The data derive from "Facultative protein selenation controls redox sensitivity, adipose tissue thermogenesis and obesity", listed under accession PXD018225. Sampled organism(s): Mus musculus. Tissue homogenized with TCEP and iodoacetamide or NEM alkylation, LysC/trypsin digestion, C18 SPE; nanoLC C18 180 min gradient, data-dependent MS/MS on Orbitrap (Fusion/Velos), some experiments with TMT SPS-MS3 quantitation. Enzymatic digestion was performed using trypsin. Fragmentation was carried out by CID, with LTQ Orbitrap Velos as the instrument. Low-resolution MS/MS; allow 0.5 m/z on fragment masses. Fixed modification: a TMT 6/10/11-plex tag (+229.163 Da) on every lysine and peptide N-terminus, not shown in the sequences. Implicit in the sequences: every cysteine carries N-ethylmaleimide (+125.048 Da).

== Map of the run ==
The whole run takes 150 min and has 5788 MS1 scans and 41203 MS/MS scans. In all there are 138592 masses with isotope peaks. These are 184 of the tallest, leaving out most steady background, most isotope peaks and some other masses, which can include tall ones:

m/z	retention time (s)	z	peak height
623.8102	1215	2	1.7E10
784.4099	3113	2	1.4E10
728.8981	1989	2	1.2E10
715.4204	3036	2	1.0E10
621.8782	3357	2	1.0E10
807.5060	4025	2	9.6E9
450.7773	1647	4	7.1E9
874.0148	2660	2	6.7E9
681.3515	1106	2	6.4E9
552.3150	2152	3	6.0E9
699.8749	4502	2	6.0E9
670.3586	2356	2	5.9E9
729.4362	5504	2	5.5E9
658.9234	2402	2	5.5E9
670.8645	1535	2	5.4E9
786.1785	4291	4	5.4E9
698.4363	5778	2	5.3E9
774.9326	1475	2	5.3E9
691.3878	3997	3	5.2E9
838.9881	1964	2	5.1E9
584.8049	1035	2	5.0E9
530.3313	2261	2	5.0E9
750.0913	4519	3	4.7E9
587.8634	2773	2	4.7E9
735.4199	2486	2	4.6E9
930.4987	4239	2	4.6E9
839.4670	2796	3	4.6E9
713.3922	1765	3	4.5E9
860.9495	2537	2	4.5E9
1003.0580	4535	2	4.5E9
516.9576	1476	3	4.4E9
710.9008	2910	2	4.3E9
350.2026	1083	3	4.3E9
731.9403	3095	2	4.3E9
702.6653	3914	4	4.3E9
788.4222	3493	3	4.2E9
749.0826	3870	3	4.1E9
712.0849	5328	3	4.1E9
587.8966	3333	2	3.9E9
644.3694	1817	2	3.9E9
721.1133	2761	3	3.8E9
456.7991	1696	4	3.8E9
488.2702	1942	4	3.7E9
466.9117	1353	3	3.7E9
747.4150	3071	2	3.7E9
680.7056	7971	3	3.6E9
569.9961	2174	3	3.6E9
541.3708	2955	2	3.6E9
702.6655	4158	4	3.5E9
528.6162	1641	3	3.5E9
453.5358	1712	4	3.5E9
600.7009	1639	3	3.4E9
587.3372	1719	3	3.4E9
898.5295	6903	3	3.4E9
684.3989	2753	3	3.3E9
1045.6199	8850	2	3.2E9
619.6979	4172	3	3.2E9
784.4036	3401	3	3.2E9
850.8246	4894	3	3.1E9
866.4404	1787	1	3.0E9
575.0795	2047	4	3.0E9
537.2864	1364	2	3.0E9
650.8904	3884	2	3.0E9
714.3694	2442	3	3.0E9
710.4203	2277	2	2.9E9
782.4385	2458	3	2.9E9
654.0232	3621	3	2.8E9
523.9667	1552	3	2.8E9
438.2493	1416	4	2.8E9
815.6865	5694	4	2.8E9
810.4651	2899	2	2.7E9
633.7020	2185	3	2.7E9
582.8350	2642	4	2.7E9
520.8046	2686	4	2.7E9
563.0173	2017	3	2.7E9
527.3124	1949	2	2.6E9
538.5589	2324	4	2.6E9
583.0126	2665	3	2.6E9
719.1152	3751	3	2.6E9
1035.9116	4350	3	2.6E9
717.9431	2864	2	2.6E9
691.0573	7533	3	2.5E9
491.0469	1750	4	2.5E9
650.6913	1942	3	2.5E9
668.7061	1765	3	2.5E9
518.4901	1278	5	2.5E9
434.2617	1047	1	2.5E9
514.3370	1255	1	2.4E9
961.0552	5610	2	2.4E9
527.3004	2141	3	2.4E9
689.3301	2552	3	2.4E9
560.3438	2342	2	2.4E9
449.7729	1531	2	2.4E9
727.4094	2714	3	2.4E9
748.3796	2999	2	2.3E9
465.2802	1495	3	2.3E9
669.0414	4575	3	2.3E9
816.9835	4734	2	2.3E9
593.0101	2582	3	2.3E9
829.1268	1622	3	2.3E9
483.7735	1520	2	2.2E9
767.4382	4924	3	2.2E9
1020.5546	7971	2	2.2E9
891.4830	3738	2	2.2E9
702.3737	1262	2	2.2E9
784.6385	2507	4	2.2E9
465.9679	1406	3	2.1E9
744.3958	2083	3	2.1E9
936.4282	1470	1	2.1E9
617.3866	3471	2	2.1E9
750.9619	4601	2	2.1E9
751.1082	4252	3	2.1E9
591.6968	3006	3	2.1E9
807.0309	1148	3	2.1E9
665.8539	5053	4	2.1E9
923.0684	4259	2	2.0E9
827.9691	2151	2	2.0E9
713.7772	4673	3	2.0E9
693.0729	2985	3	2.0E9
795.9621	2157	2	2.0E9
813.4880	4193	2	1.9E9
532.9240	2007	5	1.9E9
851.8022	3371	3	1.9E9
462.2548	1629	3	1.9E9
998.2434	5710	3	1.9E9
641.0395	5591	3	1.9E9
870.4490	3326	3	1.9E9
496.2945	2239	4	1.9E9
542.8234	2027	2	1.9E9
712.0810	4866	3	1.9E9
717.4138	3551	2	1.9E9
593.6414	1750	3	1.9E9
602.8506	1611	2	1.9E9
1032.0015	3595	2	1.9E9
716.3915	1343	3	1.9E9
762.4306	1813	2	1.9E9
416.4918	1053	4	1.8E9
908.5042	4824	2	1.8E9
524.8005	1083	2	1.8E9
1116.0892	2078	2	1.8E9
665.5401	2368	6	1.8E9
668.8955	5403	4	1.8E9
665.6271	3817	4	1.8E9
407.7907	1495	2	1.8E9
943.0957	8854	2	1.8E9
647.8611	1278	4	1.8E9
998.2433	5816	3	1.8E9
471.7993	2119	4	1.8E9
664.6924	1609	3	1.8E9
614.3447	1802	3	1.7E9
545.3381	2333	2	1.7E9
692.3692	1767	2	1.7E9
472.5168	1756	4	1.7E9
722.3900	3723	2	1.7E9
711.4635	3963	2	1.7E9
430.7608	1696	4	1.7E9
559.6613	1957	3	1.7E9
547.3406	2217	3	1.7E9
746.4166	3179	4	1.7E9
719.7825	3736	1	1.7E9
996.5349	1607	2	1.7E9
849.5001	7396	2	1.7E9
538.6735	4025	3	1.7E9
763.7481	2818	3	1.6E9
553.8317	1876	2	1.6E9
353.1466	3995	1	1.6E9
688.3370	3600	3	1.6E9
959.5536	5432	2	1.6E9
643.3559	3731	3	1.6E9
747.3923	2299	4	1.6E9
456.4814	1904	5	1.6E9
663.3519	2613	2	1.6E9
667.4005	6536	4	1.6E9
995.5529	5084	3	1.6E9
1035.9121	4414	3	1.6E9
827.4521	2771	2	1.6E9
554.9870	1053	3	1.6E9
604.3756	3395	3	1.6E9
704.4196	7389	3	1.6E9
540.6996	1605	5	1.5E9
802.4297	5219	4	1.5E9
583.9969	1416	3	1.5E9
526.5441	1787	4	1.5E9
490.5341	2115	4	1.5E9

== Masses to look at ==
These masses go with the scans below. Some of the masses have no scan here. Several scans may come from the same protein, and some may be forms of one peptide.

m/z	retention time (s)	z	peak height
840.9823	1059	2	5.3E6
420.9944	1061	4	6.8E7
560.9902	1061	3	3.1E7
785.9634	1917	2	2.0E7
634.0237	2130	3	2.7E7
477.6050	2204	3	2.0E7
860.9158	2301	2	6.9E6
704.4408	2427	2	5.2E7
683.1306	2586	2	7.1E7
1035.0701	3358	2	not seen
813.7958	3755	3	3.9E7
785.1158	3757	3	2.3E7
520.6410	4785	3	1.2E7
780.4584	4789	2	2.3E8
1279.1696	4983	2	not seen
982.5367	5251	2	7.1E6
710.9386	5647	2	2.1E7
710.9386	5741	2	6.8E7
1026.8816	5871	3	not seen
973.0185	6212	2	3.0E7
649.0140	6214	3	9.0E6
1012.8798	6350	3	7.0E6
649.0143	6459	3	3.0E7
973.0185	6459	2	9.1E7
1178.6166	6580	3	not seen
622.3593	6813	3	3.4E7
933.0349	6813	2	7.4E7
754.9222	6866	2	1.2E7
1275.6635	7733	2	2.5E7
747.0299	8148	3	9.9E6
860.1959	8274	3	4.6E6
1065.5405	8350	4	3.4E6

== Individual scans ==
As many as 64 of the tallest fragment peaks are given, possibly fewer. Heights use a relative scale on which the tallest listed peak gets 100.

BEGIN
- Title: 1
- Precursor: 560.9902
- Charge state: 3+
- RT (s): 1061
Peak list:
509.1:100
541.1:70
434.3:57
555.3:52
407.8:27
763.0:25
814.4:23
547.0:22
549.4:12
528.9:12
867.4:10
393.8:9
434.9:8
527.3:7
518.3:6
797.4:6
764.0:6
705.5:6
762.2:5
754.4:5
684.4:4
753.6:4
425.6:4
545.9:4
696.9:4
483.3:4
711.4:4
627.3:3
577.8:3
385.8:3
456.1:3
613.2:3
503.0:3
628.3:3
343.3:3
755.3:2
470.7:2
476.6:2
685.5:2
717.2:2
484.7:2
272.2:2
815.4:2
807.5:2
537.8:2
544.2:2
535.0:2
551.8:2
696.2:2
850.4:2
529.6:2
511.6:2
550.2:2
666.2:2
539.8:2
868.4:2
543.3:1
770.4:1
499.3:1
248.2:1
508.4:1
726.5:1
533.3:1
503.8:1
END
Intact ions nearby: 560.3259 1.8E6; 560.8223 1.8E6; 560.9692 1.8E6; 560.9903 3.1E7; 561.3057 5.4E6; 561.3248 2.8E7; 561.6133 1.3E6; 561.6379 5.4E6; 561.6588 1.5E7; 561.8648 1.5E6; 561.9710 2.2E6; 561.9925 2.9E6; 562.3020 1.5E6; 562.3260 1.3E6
What each peak is:
272.2 → y2
343.3 → b1
385.8 → y6^2
407.8 → b5^2
434.3 → y7^2
484.7 → b7^2
509.1 → y4-18
555.3 → precursor-18^3
577.8 → b8^2
627.3 → b9^2
705.5 → b10^2
797.4 → b5-17
814.4 → b5
815.4 → b5 iso1
867.4 → y7
868.4 → y7 iso1
Candidate peptides: {"LREGEPGWVRPR": "99%"}

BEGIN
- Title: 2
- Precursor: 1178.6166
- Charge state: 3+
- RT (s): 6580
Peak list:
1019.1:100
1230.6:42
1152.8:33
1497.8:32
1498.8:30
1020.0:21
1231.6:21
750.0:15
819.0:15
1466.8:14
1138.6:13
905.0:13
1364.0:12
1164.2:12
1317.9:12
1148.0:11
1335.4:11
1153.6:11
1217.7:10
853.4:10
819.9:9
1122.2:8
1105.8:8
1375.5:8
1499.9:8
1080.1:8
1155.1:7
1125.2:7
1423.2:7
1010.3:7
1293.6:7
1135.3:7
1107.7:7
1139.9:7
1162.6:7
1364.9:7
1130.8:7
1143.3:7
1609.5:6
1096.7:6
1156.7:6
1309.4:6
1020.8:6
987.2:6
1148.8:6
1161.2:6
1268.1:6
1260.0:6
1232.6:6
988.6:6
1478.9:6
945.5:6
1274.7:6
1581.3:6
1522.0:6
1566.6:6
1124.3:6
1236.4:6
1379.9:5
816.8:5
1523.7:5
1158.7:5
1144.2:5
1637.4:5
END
What each peak is:
819.0 → b12^2
853.4 → b5
905.0 → b14^2
945.5 → y6
1019.1 → b16^2
1152.8 → b19^2
1230.6 → y9
1231.6 → y9 iso1
1466.8 → b25^2 or y25^2
1497.8 → y12
1498.8 → y12 iso1
Candidate peptides: {"EDELHPELESLDGDLDPGLPSTEDVILK": "90%"}

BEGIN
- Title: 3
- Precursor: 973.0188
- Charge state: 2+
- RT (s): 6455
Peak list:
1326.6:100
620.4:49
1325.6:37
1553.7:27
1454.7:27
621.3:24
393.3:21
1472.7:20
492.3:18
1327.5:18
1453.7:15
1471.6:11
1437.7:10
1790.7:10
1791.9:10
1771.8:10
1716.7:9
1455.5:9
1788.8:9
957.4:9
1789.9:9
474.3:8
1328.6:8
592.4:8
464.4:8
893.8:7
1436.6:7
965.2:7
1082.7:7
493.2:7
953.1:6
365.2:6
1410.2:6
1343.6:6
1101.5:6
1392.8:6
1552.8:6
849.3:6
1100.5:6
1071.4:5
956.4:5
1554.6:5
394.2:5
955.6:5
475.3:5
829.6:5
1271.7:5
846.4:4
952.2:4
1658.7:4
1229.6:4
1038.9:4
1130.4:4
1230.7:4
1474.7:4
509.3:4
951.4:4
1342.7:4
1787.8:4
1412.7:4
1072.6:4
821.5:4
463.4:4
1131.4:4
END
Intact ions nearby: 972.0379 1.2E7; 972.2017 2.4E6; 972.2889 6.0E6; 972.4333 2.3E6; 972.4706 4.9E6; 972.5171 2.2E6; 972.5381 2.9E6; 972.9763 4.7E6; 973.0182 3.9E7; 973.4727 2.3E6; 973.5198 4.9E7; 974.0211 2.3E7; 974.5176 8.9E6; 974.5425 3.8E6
What each peak is:
365.2 → a1
393.3 → b1
394.2 → b1 iso1
464.4 → a2
474.3 → y3 or b2-18
492.3 → b2
493.2 → b2 iso1
592.4 → a3
620.4 → b3
621.3 → b3 iso1
1082.7 → y8-18
1100.5 → y8
1130.4 → b7
1131.4 → b7 iso1
1229.6 → b8
1325.6 → y10
1342.7 → b9
1436.6 → y11-17
1453.7 → y11
1454.7 → b10-17
1455.5 → b10-17 iso1
1552.8 → y12
Candidate peptides: {"YVQPQGCVLEWIR": "99%"}

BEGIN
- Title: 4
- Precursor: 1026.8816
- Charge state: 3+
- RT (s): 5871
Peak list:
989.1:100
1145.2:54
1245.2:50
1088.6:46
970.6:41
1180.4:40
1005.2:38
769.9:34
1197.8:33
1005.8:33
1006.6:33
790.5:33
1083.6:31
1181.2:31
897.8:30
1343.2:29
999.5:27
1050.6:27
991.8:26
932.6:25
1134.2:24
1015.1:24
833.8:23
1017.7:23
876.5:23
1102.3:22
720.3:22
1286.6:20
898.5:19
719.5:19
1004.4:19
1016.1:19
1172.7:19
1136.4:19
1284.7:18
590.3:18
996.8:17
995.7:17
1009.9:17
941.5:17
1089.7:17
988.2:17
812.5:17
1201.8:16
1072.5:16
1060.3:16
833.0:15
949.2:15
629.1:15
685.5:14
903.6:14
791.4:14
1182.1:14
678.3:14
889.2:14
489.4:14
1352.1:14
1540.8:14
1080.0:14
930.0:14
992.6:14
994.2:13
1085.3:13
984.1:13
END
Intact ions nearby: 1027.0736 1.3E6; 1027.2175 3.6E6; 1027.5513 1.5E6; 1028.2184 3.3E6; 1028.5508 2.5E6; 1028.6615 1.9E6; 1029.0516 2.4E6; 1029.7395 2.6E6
What each peak is:
489.4 → y2
590.3 → y3
678.3 → b4
719.5 → y4
720.3 → b11^2
769.9 → b12^2
790.5 → y5
791.4 → y5 iso1
833.8 → b13^2
876.5 → b6
897.8 → b14^2
903.6 → y6
932.6 → b15-18^2
941.5 → b15^2
1004.4 → y15^2
1015.1 → b16^2
1050.6 → y7
1072.5 → b8
1088.6 → b17^2
1102.3 → y17^2
1145.2 → b18^2
1180.4 → b19^2
1197.8 → y8
1245.2 → b20^2
1284.7 → y9
1286.6 → b21-18^2
1343.2 → b22-18^2
1352.1 → b22^2
1540.8 → y11
Candidate peptides: {"DVYAPTPVHDDVQQSFFLAETLK": "99%"}

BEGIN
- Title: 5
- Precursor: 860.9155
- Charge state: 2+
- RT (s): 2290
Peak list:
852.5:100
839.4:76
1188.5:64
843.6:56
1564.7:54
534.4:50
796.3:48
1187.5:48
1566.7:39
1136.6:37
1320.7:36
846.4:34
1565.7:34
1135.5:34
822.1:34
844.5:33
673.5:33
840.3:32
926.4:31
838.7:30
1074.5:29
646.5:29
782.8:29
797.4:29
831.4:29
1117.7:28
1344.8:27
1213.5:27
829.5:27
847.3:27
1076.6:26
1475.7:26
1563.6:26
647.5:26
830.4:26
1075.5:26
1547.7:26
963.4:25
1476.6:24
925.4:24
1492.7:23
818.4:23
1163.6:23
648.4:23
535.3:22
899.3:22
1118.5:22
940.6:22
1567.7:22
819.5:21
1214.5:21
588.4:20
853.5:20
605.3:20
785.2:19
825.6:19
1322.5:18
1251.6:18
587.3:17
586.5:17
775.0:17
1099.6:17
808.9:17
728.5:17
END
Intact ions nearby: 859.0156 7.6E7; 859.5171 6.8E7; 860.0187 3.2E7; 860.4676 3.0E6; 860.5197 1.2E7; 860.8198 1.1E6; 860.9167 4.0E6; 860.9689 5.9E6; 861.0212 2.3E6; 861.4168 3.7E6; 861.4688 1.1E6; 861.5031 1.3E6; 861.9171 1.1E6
What each peak is:
534.4 → y5
535.3 → y5 iso1
796.3 → y7
797.4 → y7 iso1
925.4 → y8 or b5
1135.5 → y10
1187.5 → b7
Candidate peptides: {"CQPIEFDSTGNR": "35%", "another sequence or form": "65%"}

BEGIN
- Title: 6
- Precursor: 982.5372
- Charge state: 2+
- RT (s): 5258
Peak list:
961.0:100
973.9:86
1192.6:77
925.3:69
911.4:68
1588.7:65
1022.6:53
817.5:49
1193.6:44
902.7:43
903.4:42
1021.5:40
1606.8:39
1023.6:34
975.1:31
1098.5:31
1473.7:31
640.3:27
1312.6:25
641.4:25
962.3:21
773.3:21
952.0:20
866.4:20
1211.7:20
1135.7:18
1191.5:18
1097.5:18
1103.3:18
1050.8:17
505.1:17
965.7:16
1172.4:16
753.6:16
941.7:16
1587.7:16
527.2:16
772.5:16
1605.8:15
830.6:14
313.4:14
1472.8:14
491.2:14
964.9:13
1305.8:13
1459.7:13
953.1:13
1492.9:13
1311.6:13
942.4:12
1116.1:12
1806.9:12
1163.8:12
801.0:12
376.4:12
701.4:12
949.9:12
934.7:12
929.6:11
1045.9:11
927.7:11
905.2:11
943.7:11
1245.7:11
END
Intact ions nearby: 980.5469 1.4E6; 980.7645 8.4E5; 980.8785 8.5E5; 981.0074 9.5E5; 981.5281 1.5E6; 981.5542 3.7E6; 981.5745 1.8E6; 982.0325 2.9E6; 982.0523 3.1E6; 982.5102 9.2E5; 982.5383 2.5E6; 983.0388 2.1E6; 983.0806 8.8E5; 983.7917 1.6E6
What each peak is:
376.4 → y1
491.2 → y2
505.1 → b2
701.4 → y4-18
753.6 → b4
866.4 → b5
934.7 → y6
973.9 → precursor-17^2
1097.5 → y7
1311.6 → y9
1472.8 → b10
1587.7 → b11
1605.8 → y11
Candidate peptides: {"QFFTLYNTLDDK at M+1": "95%"}

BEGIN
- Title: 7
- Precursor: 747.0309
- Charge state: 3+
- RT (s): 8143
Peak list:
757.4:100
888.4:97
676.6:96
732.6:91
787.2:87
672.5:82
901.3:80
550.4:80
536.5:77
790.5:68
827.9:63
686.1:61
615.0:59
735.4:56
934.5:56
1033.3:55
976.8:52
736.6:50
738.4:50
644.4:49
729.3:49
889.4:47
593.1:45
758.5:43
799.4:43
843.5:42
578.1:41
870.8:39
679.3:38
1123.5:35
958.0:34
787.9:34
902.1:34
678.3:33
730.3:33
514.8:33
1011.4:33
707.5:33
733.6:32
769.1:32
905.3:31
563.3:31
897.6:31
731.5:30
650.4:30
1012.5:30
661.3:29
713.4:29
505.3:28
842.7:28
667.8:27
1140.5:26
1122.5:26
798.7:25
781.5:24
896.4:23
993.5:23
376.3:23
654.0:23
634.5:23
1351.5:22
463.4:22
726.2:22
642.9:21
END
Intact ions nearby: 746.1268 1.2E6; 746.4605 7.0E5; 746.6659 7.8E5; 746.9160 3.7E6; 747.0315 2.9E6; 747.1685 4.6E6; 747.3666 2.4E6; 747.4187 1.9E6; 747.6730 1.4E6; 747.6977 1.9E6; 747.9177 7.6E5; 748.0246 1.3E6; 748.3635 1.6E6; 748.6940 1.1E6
What each peak is:
550.4 → b9^2
563.3 → y4
615.0 → b10^2
644.4 → b4
661.3 → y5-17
672.5 → b11^2
676.6 → y12^2
678.3 → y5
757.4 → b5
758.5 → b5 iso1
781.5 → b13^2
798.7 → y14^2
888.4 → b6
889.4 → b6 iso1
896.4 → y7
976.8 → y17^2 or b16^2
993.5 → y8-18
1011.4 → y8
1033.3 → b17^2
1122.5 → y9-18
1140.5 → y9
1351.5 → y12
Candidate peptides: {"GQNDLMGT(-h2o)AEDFADQFLR": "85%", "another sequence or form": "15%"}

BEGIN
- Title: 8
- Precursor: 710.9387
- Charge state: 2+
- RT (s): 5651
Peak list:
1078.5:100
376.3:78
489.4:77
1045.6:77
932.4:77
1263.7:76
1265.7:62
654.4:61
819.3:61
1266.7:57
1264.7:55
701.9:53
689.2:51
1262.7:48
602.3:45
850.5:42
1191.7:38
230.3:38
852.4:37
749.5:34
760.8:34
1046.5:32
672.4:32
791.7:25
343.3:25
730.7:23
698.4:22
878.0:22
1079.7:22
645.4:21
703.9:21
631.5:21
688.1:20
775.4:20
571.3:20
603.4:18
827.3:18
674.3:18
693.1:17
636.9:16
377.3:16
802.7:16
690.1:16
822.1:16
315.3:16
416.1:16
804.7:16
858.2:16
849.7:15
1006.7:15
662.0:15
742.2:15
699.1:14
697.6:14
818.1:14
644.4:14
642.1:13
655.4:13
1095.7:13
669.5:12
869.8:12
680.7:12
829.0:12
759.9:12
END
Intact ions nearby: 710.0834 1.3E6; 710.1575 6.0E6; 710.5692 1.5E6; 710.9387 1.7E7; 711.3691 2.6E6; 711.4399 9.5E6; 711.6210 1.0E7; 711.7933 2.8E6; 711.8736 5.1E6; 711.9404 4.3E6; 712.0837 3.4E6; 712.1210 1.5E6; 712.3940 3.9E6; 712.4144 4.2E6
What each peak is:
315.3 → a1
343.3 → b1
376.3 → y1
377.3 → y1 iso1
489.4 → y2
571.3 → b2
602.3 → y3
603.4 → y3 iso1
644.4 → a3
654.4 → b3-18
655.4 → b3-18 iso1
672.4 → b3
701.9 → precursor-18^2
749.5 → y4
819.3 → b4
850.5 → y5
932.4 → b5
1045.6 → b6
1046.5 → b6 iso1
1078.5 → y6
1079.7 → y6 iso1
Candidate peptides: {"LCTFILK": "99%"}

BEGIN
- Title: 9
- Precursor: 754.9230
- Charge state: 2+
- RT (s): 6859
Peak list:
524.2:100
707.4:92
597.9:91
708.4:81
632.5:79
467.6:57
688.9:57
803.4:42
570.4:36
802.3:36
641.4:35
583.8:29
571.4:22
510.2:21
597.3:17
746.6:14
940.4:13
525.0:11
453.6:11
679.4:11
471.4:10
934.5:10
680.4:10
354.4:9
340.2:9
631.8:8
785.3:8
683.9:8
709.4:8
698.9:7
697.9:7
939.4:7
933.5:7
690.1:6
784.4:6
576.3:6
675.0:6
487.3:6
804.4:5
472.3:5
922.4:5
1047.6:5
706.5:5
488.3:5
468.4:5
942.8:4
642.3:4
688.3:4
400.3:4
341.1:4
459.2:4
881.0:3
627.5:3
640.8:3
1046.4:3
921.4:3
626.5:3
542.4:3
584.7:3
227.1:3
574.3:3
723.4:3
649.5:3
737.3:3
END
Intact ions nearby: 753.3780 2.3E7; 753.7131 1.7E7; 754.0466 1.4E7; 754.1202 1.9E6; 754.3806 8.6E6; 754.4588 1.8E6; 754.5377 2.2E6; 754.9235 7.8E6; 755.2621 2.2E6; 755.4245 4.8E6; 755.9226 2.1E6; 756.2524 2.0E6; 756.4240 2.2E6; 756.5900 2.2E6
What each peak is: nothing assigned
Candidate peptides: no confident match

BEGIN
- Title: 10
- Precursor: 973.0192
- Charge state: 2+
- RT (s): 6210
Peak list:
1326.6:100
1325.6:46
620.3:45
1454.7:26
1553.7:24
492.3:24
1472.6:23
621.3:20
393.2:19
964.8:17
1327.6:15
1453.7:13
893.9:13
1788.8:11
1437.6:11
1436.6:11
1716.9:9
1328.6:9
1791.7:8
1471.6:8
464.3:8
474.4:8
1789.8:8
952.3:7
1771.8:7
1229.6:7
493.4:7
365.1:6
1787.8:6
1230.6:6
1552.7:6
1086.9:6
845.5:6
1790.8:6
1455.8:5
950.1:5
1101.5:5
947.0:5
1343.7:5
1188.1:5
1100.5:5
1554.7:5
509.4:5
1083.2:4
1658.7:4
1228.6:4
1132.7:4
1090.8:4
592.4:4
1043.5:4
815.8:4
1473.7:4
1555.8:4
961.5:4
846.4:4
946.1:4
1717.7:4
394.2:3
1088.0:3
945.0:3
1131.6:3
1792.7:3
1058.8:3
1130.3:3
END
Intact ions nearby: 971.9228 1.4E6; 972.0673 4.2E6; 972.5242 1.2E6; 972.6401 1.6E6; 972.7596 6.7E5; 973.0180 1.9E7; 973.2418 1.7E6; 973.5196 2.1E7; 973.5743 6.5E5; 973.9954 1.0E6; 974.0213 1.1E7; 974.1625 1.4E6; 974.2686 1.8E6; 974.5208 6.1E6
The same precursor as scan 3, but 4 min earlier. Shared peaks include that scan's b1, b2, b3, b8, y8, y10, y11 and y12.
What each peak is:
393.2 → b1
394.2 → b1 iso1
464.3 → a2
492.3 → b2
493.4 → b2 iso1
592.4 → a3
620.3 → b3
621.3 → b3 iso1
845.5 → b5
846.4 → b5 iso1
964.8 → precursor-17^2
1043.5 → y7
1100.5 → y8
1228.6 → y9
1229.6 → b8
1230.6 → b8 iso1
1325.6 → y10
1436.6 → y11-17
1437.6 → y11-17 iso1
1453.7 → y11
1454.7 → b10-17
1455.8 → b10-17 iso1
1471.6 → b10
1552.7 → y12
Candidate peptides: {"YVQPQGCVLEWIR": "99%"}

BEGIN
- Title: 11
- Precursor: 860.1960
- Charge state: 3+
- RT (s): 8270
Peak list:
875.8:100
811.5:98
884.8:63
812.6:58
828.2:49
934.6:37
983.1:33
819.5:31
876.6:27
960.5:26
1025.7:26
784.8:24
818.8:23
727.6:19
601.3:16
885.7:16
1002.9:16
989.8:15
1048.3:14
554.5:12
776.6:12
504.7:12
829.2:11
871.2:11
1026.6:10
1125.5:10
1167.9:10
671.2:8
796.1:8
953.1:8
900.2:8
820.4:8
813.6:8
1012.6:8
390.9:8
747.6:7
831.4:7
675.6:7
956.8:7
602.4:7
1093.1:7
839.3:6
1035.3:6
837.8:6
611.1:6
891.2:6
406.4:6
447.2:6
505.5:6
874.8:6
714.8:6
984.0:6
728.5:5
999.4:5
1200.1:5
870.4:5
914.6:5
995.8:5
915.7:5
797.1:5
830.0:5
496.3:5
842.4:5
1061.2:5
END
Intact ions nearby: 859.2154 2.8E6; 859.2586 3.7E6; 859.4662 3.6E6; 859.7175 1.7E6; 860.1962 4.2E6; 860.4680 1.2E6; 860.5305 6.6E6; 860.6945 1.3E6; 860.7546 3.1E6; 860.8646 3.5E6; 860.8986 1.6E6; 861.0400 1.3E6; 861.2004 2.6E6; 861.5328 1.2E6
What each peak is:
406.4 → y5^2
554.5 → y8-18^2
601.3 → y3
602.4 → y3 iso1
671.2 → b7^2
727.6 → b8^2
784.8 → b9^2
811.5 → y5
812.6 → y5 iso1
828.2 → b10^2
875.8 → b11-18^2
884.8 → b11^2
989.8 → b13^2
1125.5 → y8
Candidate peptides: {"IKDALCLINSIPLPQK": "99%"}

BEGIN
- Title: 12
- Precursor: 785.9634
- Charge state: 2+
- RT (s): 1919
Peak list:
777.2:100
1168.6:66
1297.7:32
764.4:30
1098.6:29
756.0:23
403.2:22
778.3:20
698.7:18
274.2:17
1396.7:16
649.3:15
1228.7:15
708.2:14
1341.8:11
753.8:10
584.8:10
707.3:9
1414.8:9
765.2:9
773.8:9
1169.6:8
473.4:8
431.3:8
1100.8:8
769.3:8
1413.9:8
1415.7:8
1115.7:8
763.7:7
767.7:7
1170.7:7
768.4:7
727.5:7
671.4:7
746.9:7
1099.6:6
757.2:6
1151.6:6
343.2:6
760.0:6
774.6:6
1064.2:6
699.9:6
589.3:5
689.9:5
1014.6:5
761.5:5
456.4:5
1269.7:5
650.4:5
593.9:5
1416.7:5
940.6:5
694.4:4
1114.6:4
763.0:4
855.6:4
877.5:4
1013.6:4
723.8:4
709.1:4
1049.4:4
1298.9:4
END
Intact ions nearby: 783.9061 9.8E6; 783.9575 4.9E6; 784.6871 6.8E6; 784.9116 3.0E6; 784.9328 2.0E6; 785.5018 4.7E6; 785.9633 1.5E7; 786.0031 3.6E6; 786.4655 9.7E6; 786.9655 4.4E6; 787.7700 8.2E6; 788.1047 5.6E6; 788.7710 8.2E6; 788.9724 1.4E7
What each peak is:
274.2 → y2
403.2 → y3
456.4 → b2-17
473.4 → b2
584.8 → b9^2
649.3 → b10^2
777.2 → precursor-18^2
940.6 → b7
1098.6 → y10
1099.6 → y10 iso1
1151.6 → b9-17
1168.6 → b9
1169.6 → b9 iso1
1269.7 → a10
1297.7 → b10
1298.9 → b10 iso1
1396.7 → b11
Candidate peptides: {"SRPVASILDEVR": "65%", "another sequence or form": "35%"}

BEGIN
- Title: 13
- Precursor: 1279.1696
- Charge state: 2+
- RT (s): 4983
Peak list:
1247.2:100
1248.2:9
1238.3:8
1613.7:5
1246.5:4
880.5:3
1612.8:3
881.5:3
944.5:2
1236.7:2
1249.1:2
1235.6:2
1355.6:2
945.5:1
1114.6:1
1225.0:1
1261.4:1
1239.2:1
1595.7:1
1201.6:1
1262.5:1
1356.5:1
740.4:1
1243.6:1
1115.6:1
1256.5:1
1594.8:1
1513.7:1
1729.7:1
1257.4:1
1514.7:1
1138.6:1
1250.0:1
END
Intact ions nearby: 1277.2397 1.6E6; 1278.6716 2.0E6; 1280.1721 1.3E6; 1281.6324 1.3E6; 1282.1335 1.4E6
What each peak is:
944.5 → y8
945.5 → y8 iso1
1612.8 → b14
Candidate peptides: {"QVGPEMGGEQLGTVPM(ox)PILMAR at M+1": "25%", "QVGPEMGGEQLGTVPMPILM(ox)AR at M+1": "20%", "another sequence or form": "55%"}
Localization is not certain.

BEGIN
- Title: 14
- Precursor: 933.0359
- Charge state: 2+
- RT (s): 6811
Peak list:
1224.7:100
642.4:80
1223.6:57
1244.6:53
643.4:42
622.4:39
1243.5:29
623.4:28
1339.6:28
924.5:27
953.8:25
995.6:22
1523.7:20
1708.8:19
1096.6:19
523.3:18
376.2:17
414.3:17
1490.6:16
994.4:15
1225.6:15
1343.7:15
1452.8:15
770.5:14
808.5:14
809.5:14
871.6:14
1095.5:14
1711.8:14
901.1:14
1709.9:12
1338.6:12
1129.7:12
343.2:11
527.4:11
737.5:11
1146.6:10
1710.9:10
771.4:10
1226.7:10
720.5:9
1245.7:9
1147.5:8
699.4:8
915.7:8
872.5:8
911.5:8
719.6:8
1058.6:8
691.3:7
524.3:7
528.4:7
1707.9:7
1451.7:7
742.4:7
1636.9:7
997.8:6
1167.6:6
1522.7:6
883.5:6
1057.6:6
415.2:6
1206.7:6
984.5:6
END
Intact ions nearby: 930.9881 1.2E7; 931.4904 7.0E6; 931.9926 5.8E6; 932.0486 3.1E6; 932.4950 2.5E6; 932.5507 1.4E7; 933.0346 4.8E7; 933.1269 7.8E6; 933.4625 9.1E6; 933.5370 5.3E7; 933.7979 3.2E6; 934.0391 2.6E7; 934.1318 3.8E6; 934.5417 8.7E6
What each peak is:
343.2 → b1
376.2 → y1
414.3 → b2
415.2 → b2 iso1
523.3 → y2
524.3 → y2 iso1
527.4 → b3
622.4 → y3
642.4 → b4
643.4 → b4 iso1
699.4 → b5
737.5 → y4
742.4 → a6
770.5 → b6
808.5 → y5
871.6 → b7
872.5 → b7 iso1
994.4 → y6
1057.6 → b8
1095.5 → y7
1206.7 → y9-17
1223.6 → y9
1243.5 → b10
1338.6 → y10
1451.7 → y11
1522.7 → y12
Candidate peptides: {"LALDGATWADVFK": "99%"}

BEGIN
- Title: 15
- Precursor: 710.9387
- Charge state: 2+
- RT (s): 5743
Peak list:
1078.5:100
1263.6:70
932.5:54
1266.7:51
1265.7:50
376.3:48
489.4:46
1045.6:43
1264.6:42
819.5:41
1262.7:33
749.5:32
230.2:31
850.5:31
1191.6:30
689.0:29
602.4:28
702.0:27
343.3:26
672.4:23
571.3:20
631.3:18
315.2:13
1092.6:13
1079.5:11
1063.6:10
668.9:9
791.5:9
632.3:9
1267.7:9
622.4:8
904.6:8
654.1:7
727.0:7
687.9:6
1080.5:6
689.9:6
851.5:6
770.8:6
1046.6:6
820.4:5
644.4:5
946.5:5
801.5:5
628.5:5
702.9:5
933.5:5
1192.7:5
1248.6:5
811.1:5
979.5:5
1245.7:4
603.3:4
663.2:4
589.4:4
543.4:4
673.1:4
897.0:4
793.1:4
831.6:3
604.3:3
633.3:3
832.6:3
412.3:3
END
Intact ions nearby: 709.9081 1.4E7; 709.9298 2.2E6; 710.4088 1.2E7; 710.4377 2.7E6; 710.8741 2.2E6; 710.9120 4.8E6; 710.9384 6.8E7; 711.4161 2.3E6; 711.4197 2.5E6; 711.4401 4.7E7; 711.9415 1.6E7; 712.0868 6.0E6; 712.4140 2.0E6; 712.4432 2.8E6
The same precursor as scan 8, but 2 min later. Shared peaks include that scan's b5, b6, y1, y2, y3, y4, y5 and y6.
What each peak is:
315.2 → a1
343.3 → b1
376.3 → y1
489.4 → y2
543.4 → a2
571.3 → b2
602.4 → y3
603.3 → y3 iso1
644.4 → a3
672.4 → b3
702.0 → precursor-18^2
749.5 → y4
791.5 → a4
801.5 → b4-18
819.5 → b4
820.4 → b4 iso1
850.5 → y5
851.5 → y5 iso1
904.6 → a5
932.5 → b5
933.5 → b5 iso1
1045.6 → b6
1046.6 → b6 iso1
1078.5 → y6
1079.5 → y6 iso1
Candidate peptides: {"LCTFILK": "99%"}

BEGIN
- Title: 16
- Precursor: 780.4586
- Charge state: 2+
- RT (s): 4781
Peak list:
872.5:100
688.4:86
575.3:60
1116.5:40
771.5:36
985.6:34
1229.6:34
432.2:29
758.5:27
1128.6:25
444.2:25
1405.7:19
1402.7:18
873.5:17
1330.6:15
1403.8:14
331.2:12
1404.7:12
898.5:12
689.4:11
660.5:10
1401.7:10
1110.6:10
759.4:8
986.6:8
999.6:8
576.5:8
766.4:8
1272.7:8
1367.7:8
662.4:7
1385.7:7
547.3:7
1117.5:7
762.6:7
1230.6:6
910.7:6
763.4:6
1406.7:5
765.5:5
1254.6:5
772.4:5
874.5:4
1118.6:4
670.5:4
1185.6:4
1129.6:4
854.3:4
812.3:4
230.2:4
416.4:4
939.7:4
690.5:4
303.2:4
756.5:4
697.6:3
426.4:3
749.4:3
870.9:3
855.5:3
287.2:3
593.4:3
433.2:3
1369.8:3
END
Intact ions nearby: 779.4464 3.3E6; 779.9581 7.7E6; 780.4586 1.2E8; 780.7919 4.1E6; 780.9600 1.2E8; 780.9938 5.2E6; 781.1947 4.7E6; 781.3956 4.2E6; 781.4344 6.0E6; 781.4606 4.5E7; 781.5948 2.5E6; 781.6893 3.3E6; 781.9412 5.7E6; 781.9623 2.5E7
What each peak is:
303.2 → a1
331.2 → b1
416.4 → a2
426.4 → b2-18
432.2 → y4
433.2 → y4 iso1
444.2 → b2
547.3 → a3
575.3 → b3
576.5 → b3 iso1
660.5 → a4
662.4 → y6
670.5 → b4-18
688.4 → b4
689.4 → b4 iso1
758.5 → y7-17
759.4 → y7-17 iso1
771.5 → precursor-18^2
872.5 → y8
873.5 → y8 iso1
898.5 → b6
985.6 → y9
986.6 → y9 iso1
999.6 → b7
1110.6 → b8-18
1116.5 → y10
1117.5 → y10 iso1
1128.6 → b8
1129.6 → b8 iso1
1185.6 → b9
1229.6 → y11
1230.6 → y11 iso1
1254.6 → b10-18
1272.7 → b10
1367.7 → b11-18
1385.7 → b11
Candidate peptides: {"TLMLPLTEGSLR": "99%"}

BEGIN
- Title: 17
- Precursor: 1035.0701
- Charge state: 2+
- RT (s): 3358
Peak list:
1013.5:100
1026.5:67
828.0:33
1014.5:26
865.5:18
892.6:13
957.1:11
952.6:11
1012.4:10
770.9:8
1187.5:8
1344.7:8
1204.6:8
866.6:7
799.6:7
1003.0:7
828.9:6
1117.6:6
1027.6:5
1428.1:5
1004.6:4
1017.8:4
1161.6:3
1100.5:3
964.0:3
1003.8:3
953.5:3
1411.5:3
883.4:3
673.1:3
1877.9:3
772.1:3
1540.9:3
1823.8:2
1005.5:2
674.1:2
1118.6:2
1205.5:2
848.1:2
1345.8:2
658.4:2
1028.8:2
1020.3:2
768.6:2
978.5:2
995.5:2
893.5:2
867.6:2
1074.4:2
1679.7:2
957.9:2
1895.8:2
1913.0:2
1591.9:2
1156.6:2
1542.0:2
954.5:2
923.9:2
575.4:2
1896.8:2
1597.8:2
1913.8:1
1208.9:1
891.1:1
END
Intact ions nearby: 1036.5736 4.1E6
What each peak is: nothing assigned
Candidate peptides: no confident match

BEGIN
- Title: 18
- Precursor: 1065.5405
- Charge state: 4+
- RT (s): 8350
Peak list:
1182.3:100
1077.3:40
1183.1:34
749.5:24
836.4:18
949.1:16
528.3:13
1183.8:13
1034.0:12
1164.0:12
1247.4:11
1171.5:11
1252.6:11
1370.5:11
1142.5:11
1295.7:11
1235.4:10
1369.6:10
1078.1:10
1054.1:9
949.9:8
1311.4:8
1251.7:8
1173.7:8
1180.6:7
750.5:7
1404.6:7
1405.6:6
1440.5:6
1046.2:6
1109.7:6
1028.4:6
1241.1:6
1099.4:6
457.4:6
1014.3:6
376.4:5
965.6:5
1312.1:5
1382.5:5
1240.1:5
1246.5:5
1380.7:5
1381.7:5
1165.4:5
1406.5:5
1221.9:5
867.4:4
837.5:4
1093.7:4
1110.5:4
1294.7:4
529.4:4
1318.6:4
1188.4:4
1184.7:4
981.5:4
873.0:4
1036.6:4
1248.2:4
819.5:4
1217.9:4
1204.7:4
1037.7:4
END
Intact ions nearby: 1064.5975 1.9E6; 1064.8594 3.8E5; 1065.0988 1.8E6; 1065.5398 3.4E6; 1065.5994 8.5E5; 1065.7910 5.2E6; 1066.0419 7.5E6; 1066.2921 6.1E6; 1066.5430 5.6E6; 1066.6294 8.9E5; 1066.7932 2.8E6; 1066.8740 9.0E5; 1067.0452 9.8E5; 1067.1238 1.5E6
What each peak is:
376.4 → y1
457.4 → b2
528.3 → b3
529.4 → b3 iso1
749.5 → y4
750.5 → y4 iso1
819.5 → y5-17
836.4 → y5
837.5 → y5 iso1
867.4 → b6
949.1 → b16^2
965.6 → y6
981.5 → b7
1036.6 → y7
1054.1 → b18^2
1077.3 → y16^2
1093.7 → b19-18^2
1109.7 → b9
1110.5 → b9 iso1
1180.6 → b10
1182.3 → y18^2
1246.5 → y19^2
1251.7 → b11
1294.7 → b23-18^2
1311.4 → y20^2
1380.7 → b12
1381.7 → b12 iso1
Candidate peptides: {"QVAPLENGAAAEEEEEPIPPMSSYCLLAESPYIK": "99%"}

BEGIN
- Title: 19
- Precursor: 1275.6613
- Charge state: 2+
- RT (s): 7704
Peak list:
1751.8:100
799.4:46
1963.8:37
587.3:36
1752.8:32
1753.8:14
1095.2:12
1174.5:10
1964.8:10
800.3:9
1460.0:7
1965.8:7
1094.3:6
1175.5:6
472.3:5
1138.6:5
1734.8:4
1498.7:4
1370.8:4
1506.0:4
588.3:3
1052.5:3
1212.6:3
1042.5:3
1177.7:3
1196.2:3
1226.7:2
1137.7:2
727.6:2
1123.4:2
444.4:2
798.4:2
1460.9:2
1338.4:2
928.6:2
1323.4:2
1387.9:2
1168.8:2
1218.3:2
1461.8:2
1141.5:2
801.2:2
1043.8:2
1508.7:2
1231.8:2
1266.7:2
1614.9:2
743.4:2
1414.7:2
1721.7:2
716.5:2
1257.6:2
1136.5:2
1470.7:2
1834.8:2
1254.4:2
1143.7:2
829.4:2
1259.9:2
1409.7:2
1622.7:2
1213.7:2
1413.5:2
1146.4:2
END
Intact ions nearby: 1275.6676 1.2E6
What each peak is:
444.4 → a2
472.3 → b2
587.3 → b3
588.3 → b3 iso1
799.4 → b5
800.3 → b5 iso1
829.4 → y6
928.6 → y7
1042.5 → y8
1052.5 → b8
1212.6 → y10
1213.7 → y10 iso1
1370.8 → y12
1409.7 → b12
1498.7 → y13
1734.8 → y16-17
1751.8 → y16
1752.8 → y16 iso1
1963.8 → y18
1964.8 → y18 iso1
Candidate peptides: {"LEDPDPGVQSAAVNVICELAR": "99%"}

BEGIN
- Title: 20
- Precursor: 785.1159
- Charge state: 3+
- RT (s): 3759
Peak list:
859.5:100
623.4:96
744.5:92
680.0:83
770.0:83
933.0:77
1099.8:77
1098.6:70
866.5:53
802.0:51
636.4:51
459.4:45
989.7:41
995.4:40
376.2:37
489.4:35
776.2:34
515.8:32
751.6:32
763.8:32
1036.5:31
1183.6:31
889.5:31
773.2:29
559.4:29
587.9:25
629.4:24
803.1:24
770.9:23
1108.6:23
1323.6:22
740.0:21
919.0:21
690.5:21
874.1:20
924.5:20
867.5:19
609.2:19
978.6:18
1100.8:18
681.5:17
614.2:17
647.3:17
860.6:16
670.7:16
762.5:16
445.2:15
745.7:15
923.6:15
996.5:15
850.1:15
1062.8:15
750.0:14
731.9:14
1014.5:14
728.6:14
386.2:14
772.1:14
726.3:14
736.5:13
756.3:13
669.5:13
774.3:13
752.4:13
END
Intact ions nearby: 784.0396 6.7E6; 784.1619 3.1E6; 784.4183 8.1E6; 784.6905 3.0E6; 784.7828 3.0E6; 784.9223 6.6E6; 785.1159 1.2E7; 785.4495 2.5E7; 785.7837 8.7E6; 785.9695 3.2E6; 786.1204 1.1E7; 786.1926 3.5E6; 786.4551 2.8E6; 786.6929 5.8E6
What each peak is:
376.2 → y1
459.4 → b4^2
489.4 → y2
515.8 → b5^2
559.4 → b6^2
587.9 → b7^2
623.4 → b8^2
636.4 → y3
680.0 → b9^2 or y14^3
744.5 → b10^2
751.6 → y4
802.0 → b11^2
859.5 → b12^2
866.5 → y5
867.5 → y5 iso1
933.0 → b13^2
989.7 → b14^2
995.4 → y6
996.5 → y6 iso1
1108.6 → y7
1323.6 → y10
Candidate peptides: {"SKNEISGALEDDFLK": "99%"}

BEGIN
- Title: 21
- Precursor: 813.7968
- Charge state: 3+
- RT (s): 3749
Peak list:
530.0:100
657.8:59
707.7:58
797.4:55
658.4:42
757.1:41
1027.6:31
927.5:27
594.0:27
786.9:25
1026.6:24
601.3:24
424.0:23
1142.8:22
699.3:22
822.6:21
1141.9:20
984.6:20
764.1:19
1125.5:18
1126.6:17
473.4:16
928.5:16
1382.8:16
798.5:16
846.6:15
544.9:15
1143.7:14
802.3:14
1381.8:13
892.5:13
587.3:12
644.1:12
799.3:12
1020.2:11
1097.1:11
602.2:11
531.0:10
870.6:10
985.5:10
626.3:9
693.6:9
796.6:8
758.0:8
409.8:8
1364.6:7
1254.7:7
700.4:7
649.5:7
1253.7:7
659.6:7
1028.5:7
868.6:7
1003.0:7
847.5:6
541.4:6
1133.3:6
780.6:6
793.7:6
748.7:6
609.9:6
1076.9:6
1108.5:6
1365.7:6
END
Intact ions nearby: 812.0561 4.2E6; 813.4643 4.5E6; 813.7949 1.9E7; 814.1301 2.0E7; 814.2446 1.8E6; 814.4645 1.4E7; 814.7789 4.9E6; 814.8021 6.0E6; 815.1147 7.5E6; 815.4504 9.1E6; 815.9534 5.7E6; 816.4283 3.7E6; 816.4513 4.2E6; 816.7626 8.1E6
What each peak is:
424.0 → b3^2
530.0 → b5^2
587.3 → b1
594.0 → b6^2
657.8 → b7^2
707.7 → b8^2
757.1 → b9^2
797.4 → y13^2
846.6 → b3
847.5 → b3 iso1
870.6 → b11^2
927.5 → y7
928.5 → y7 iso1
984.6 → b12^2
1020.2 → b13^2
1026.6 → y8
1076.9 → b14^2
1108.5 → y9-17
1125.5 → y9
1133.3 → b15^2
1253.7 → y10
1364.6 → y11-17
1365.7 → y11-17 iso1
1381.8 → y11
Candidate peptides: {"KMQPDQQVVINCAIIR": "99%"}

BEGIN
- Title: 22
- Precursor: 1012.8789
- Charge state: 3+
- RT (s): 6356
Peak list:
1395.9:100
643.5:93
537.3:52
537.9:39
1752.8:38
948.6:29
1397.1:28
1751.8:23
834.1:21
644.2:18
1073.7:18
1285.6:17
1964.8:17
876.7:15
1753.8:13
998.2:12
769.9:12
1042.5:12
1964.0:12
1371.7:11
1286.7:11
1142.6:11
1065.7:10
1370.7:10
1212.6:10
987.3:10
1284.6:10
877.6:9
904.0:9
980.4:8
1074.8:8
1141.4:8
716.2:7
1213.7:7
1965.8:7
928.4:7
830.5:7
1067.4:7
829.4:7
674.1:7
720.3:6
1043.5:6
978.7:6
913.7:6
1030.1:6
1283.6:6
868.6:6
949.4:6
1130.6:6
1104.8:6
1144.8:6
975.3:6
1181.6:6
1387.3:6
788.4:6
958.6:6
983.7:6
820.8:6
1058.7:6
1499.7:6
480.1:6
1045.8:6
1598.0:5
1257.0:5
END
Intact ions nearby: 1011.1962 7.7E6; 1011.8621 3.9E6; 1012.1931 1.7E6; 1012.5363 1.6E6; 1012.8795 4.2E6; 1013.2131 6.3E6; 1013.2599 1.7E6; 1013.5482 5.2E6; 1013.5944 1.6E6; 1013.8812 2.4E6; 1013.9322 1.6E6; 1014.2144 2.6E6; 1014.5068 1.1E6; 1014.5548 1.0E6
Compared with scan 19, this peptide measures about 486.31 Da heavier. The peaks in common include scan 19's y7, y8, y10, y12, y16 and y18. Shifted by that mass: that scan's b2 to 958.6 (b4 here), b3 to 1073.7 (b5 here), b5 to 1285.6 (b7 here).
What each peak is:
537.3 → b5^2
643.5 → b7^2
720.3 → b9^2
769.9 → b10^2
834.1 → b11^2
876.7 → y16^2
904.0 → b13-18^2
928.4 → y7
948.6 → b14^2
958.6 → b4
998.2 → b15^2
1042.5 → y8
1043.5 → y8 iso1
1073.7 → b5
1074.8 → b5 iso1
1141.4 → y9
1142.6 → a6
1212.6 → y10
1213.7 → y10 iso1
1283.6 → y11
1285.6 → b7
1286.7 → b7 iso1
1370.7 → y12
1387.3 → b21-18^2
1395.9 → b21^2
1598.0 → y14
1751.8 → y16
1964.0 → y18
1964.8 → y18 iso1
Candidate peptides: {"EKLEDPDPGVQSAAVNVICELAR": "99%"}

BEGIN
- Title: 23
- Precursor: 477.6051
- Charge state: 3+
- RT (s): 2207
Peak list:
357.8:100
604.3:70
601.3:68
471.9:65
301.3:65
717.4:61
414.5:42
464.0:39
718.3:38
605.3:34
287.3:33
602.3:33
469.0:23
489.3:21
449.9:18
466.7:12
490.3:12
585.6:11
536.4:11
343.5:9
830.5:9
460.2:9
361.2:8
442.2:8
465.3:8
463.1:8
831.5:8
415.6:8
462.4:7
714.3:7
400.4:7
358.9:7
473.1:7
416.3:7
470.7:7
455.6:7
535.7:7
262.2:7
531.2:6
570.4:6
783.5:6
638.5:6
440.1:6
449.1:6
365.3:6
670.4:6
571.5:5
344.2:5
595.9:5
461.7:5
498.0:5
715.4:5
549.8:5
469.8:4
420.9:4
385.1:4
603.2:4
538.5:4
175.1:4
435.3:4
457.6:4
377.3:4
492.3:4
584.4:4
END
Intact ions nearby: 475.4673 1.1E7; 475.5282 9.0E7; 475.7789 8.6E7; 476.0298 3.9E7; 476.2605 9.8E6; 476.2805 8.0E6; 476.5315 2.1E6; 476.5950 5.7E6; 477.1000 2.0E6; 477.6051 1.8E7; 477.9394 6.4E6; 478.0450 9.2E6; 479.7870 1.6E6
What each peak is:
175.1 → y1
262.2 → y2
301.3 → b3^2
344.2 → y3-17
357.8 → b4^2
361.2 → y3
377.3 → b1
414.5 → b5^2
489.3 → y4
535.7 → b7^2
585.6 → b8^2
601.3 → b3
602.3 → b3 iso1
604.3 → y5
605.3 → y5 iso1
714.3 → b4
717.4 → y6
830.5 → y7
Candidate peptides: {"FSHLLDQVSR": "99%"}

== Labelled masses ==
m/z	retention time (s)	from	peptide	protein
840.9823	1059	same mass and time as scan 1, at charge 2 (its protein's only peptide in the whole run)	LREGEPGWVRPR	B3gat3 (rests on one peptide)
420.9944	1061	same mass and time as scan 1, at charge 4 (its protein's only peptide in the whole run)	LREGEPGWVRPR	B3gat3 (rests on one peptide)
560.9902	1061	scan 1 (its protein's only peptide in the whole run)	LREGEPGWVRPR	B3gat3 (rests on one peptide)
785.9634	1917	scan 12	SRPVASILDEVR (uncertain)	Cdk5rap1, if the peptide is right
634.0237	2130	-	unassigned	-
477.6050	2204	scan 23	FSHLLDQVSR	Cdk5rap1
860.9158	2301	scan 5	CQPIEFDSTGNR (only a guess)	Itgav, if the peptide is right
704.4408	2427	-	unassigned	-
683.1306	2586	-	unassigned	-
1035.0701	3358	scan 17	unassigned	-
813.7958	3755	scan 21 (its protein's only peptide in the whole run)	KMQPDQQVVINCAIIR	Vasp (rests on one peptide)
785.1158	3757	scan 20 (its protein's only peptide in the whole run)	SKNEISGALEDDFLK	Nkapd1 (rests on one peptide)
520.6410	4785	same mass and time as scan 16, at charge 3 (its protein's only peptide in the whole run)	TLMLPLTEGSLR	Miga2 (rests on one peptide)
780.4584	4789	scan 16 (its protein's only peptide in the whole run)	TLMLPLTEGSLR	Miga2 (rests on one peptide)
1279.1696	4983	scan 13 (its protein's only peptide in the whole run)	QVGPEMGGEQLGTVPM(ox)PILMAR at M+1 (only a guess)	Miga2, if the peptide is right (rests on one peptide)
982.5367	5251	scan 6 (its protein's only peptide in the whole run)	QFFTLYNTLDDK at M+1	Ccdc93 (rests on one peptide)
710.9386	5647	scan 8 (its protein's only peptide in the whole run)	LCTFILK	Eif5 (rests on one peptide)
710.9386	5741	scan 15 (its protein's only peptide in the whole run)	LCTFILK	Eif5 (rests on one peptide)
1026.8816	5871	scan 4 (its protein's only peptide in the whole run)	DVYAPTPVHDDVQQSFFLAETLK	Man1a2 (rests on one peptide)
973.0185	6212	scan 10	YVQPQGCVLEWIR	Plbd2
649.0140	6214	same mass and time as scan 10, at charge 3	YVQPQGCVLEWIR	Plbd2
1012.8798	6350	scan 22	EKLEDPDPGVQSAAVNVICELAR	Ap3d1
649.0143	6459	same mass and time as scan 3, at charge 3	YVQPQGCVLEWIR	Plbd2
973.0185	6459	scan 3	YVQPQGCVLEWIR	Plbd2
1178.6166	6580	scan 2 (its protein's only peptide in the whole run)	EDELHPELESLDGDLDPGLPSTEDVILK	Git1 (rests on one peptide)
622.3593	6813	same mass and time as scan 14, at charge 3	LALDGATWADVFK	Plbd2
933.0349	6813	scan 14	LALDGATWADVFK	Plbd2
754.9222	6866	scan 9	unassigned	-
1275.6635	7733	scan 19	LEDPDPGVQSAAVNVICELAR	Ap3d1
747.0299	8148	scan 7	GQNDLMGT(-h2o)AEDFADQFLR	Surf4
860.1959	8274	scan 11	IKDALCLINSIPLPQK	Vps13c
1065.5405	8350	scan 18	QVAPLENGAAAEEEEEPIPPMSSYCLLAESPYIK	Ap3d1

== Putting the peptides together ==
- Scans 3, 10 and 14: 2 peptides of Putative phospholipase B-like 2 (Plbd2, Q3TCN2). These scans cover residues 341-353 and 360-372 of its 594 residues.
- Scans 18, 19 and 22: 3 peptides of AP-3 complex subunit delta-1 (Ap3d1, O54774). These scans cover residues 190-212 and 945-978 of its 1199 residues.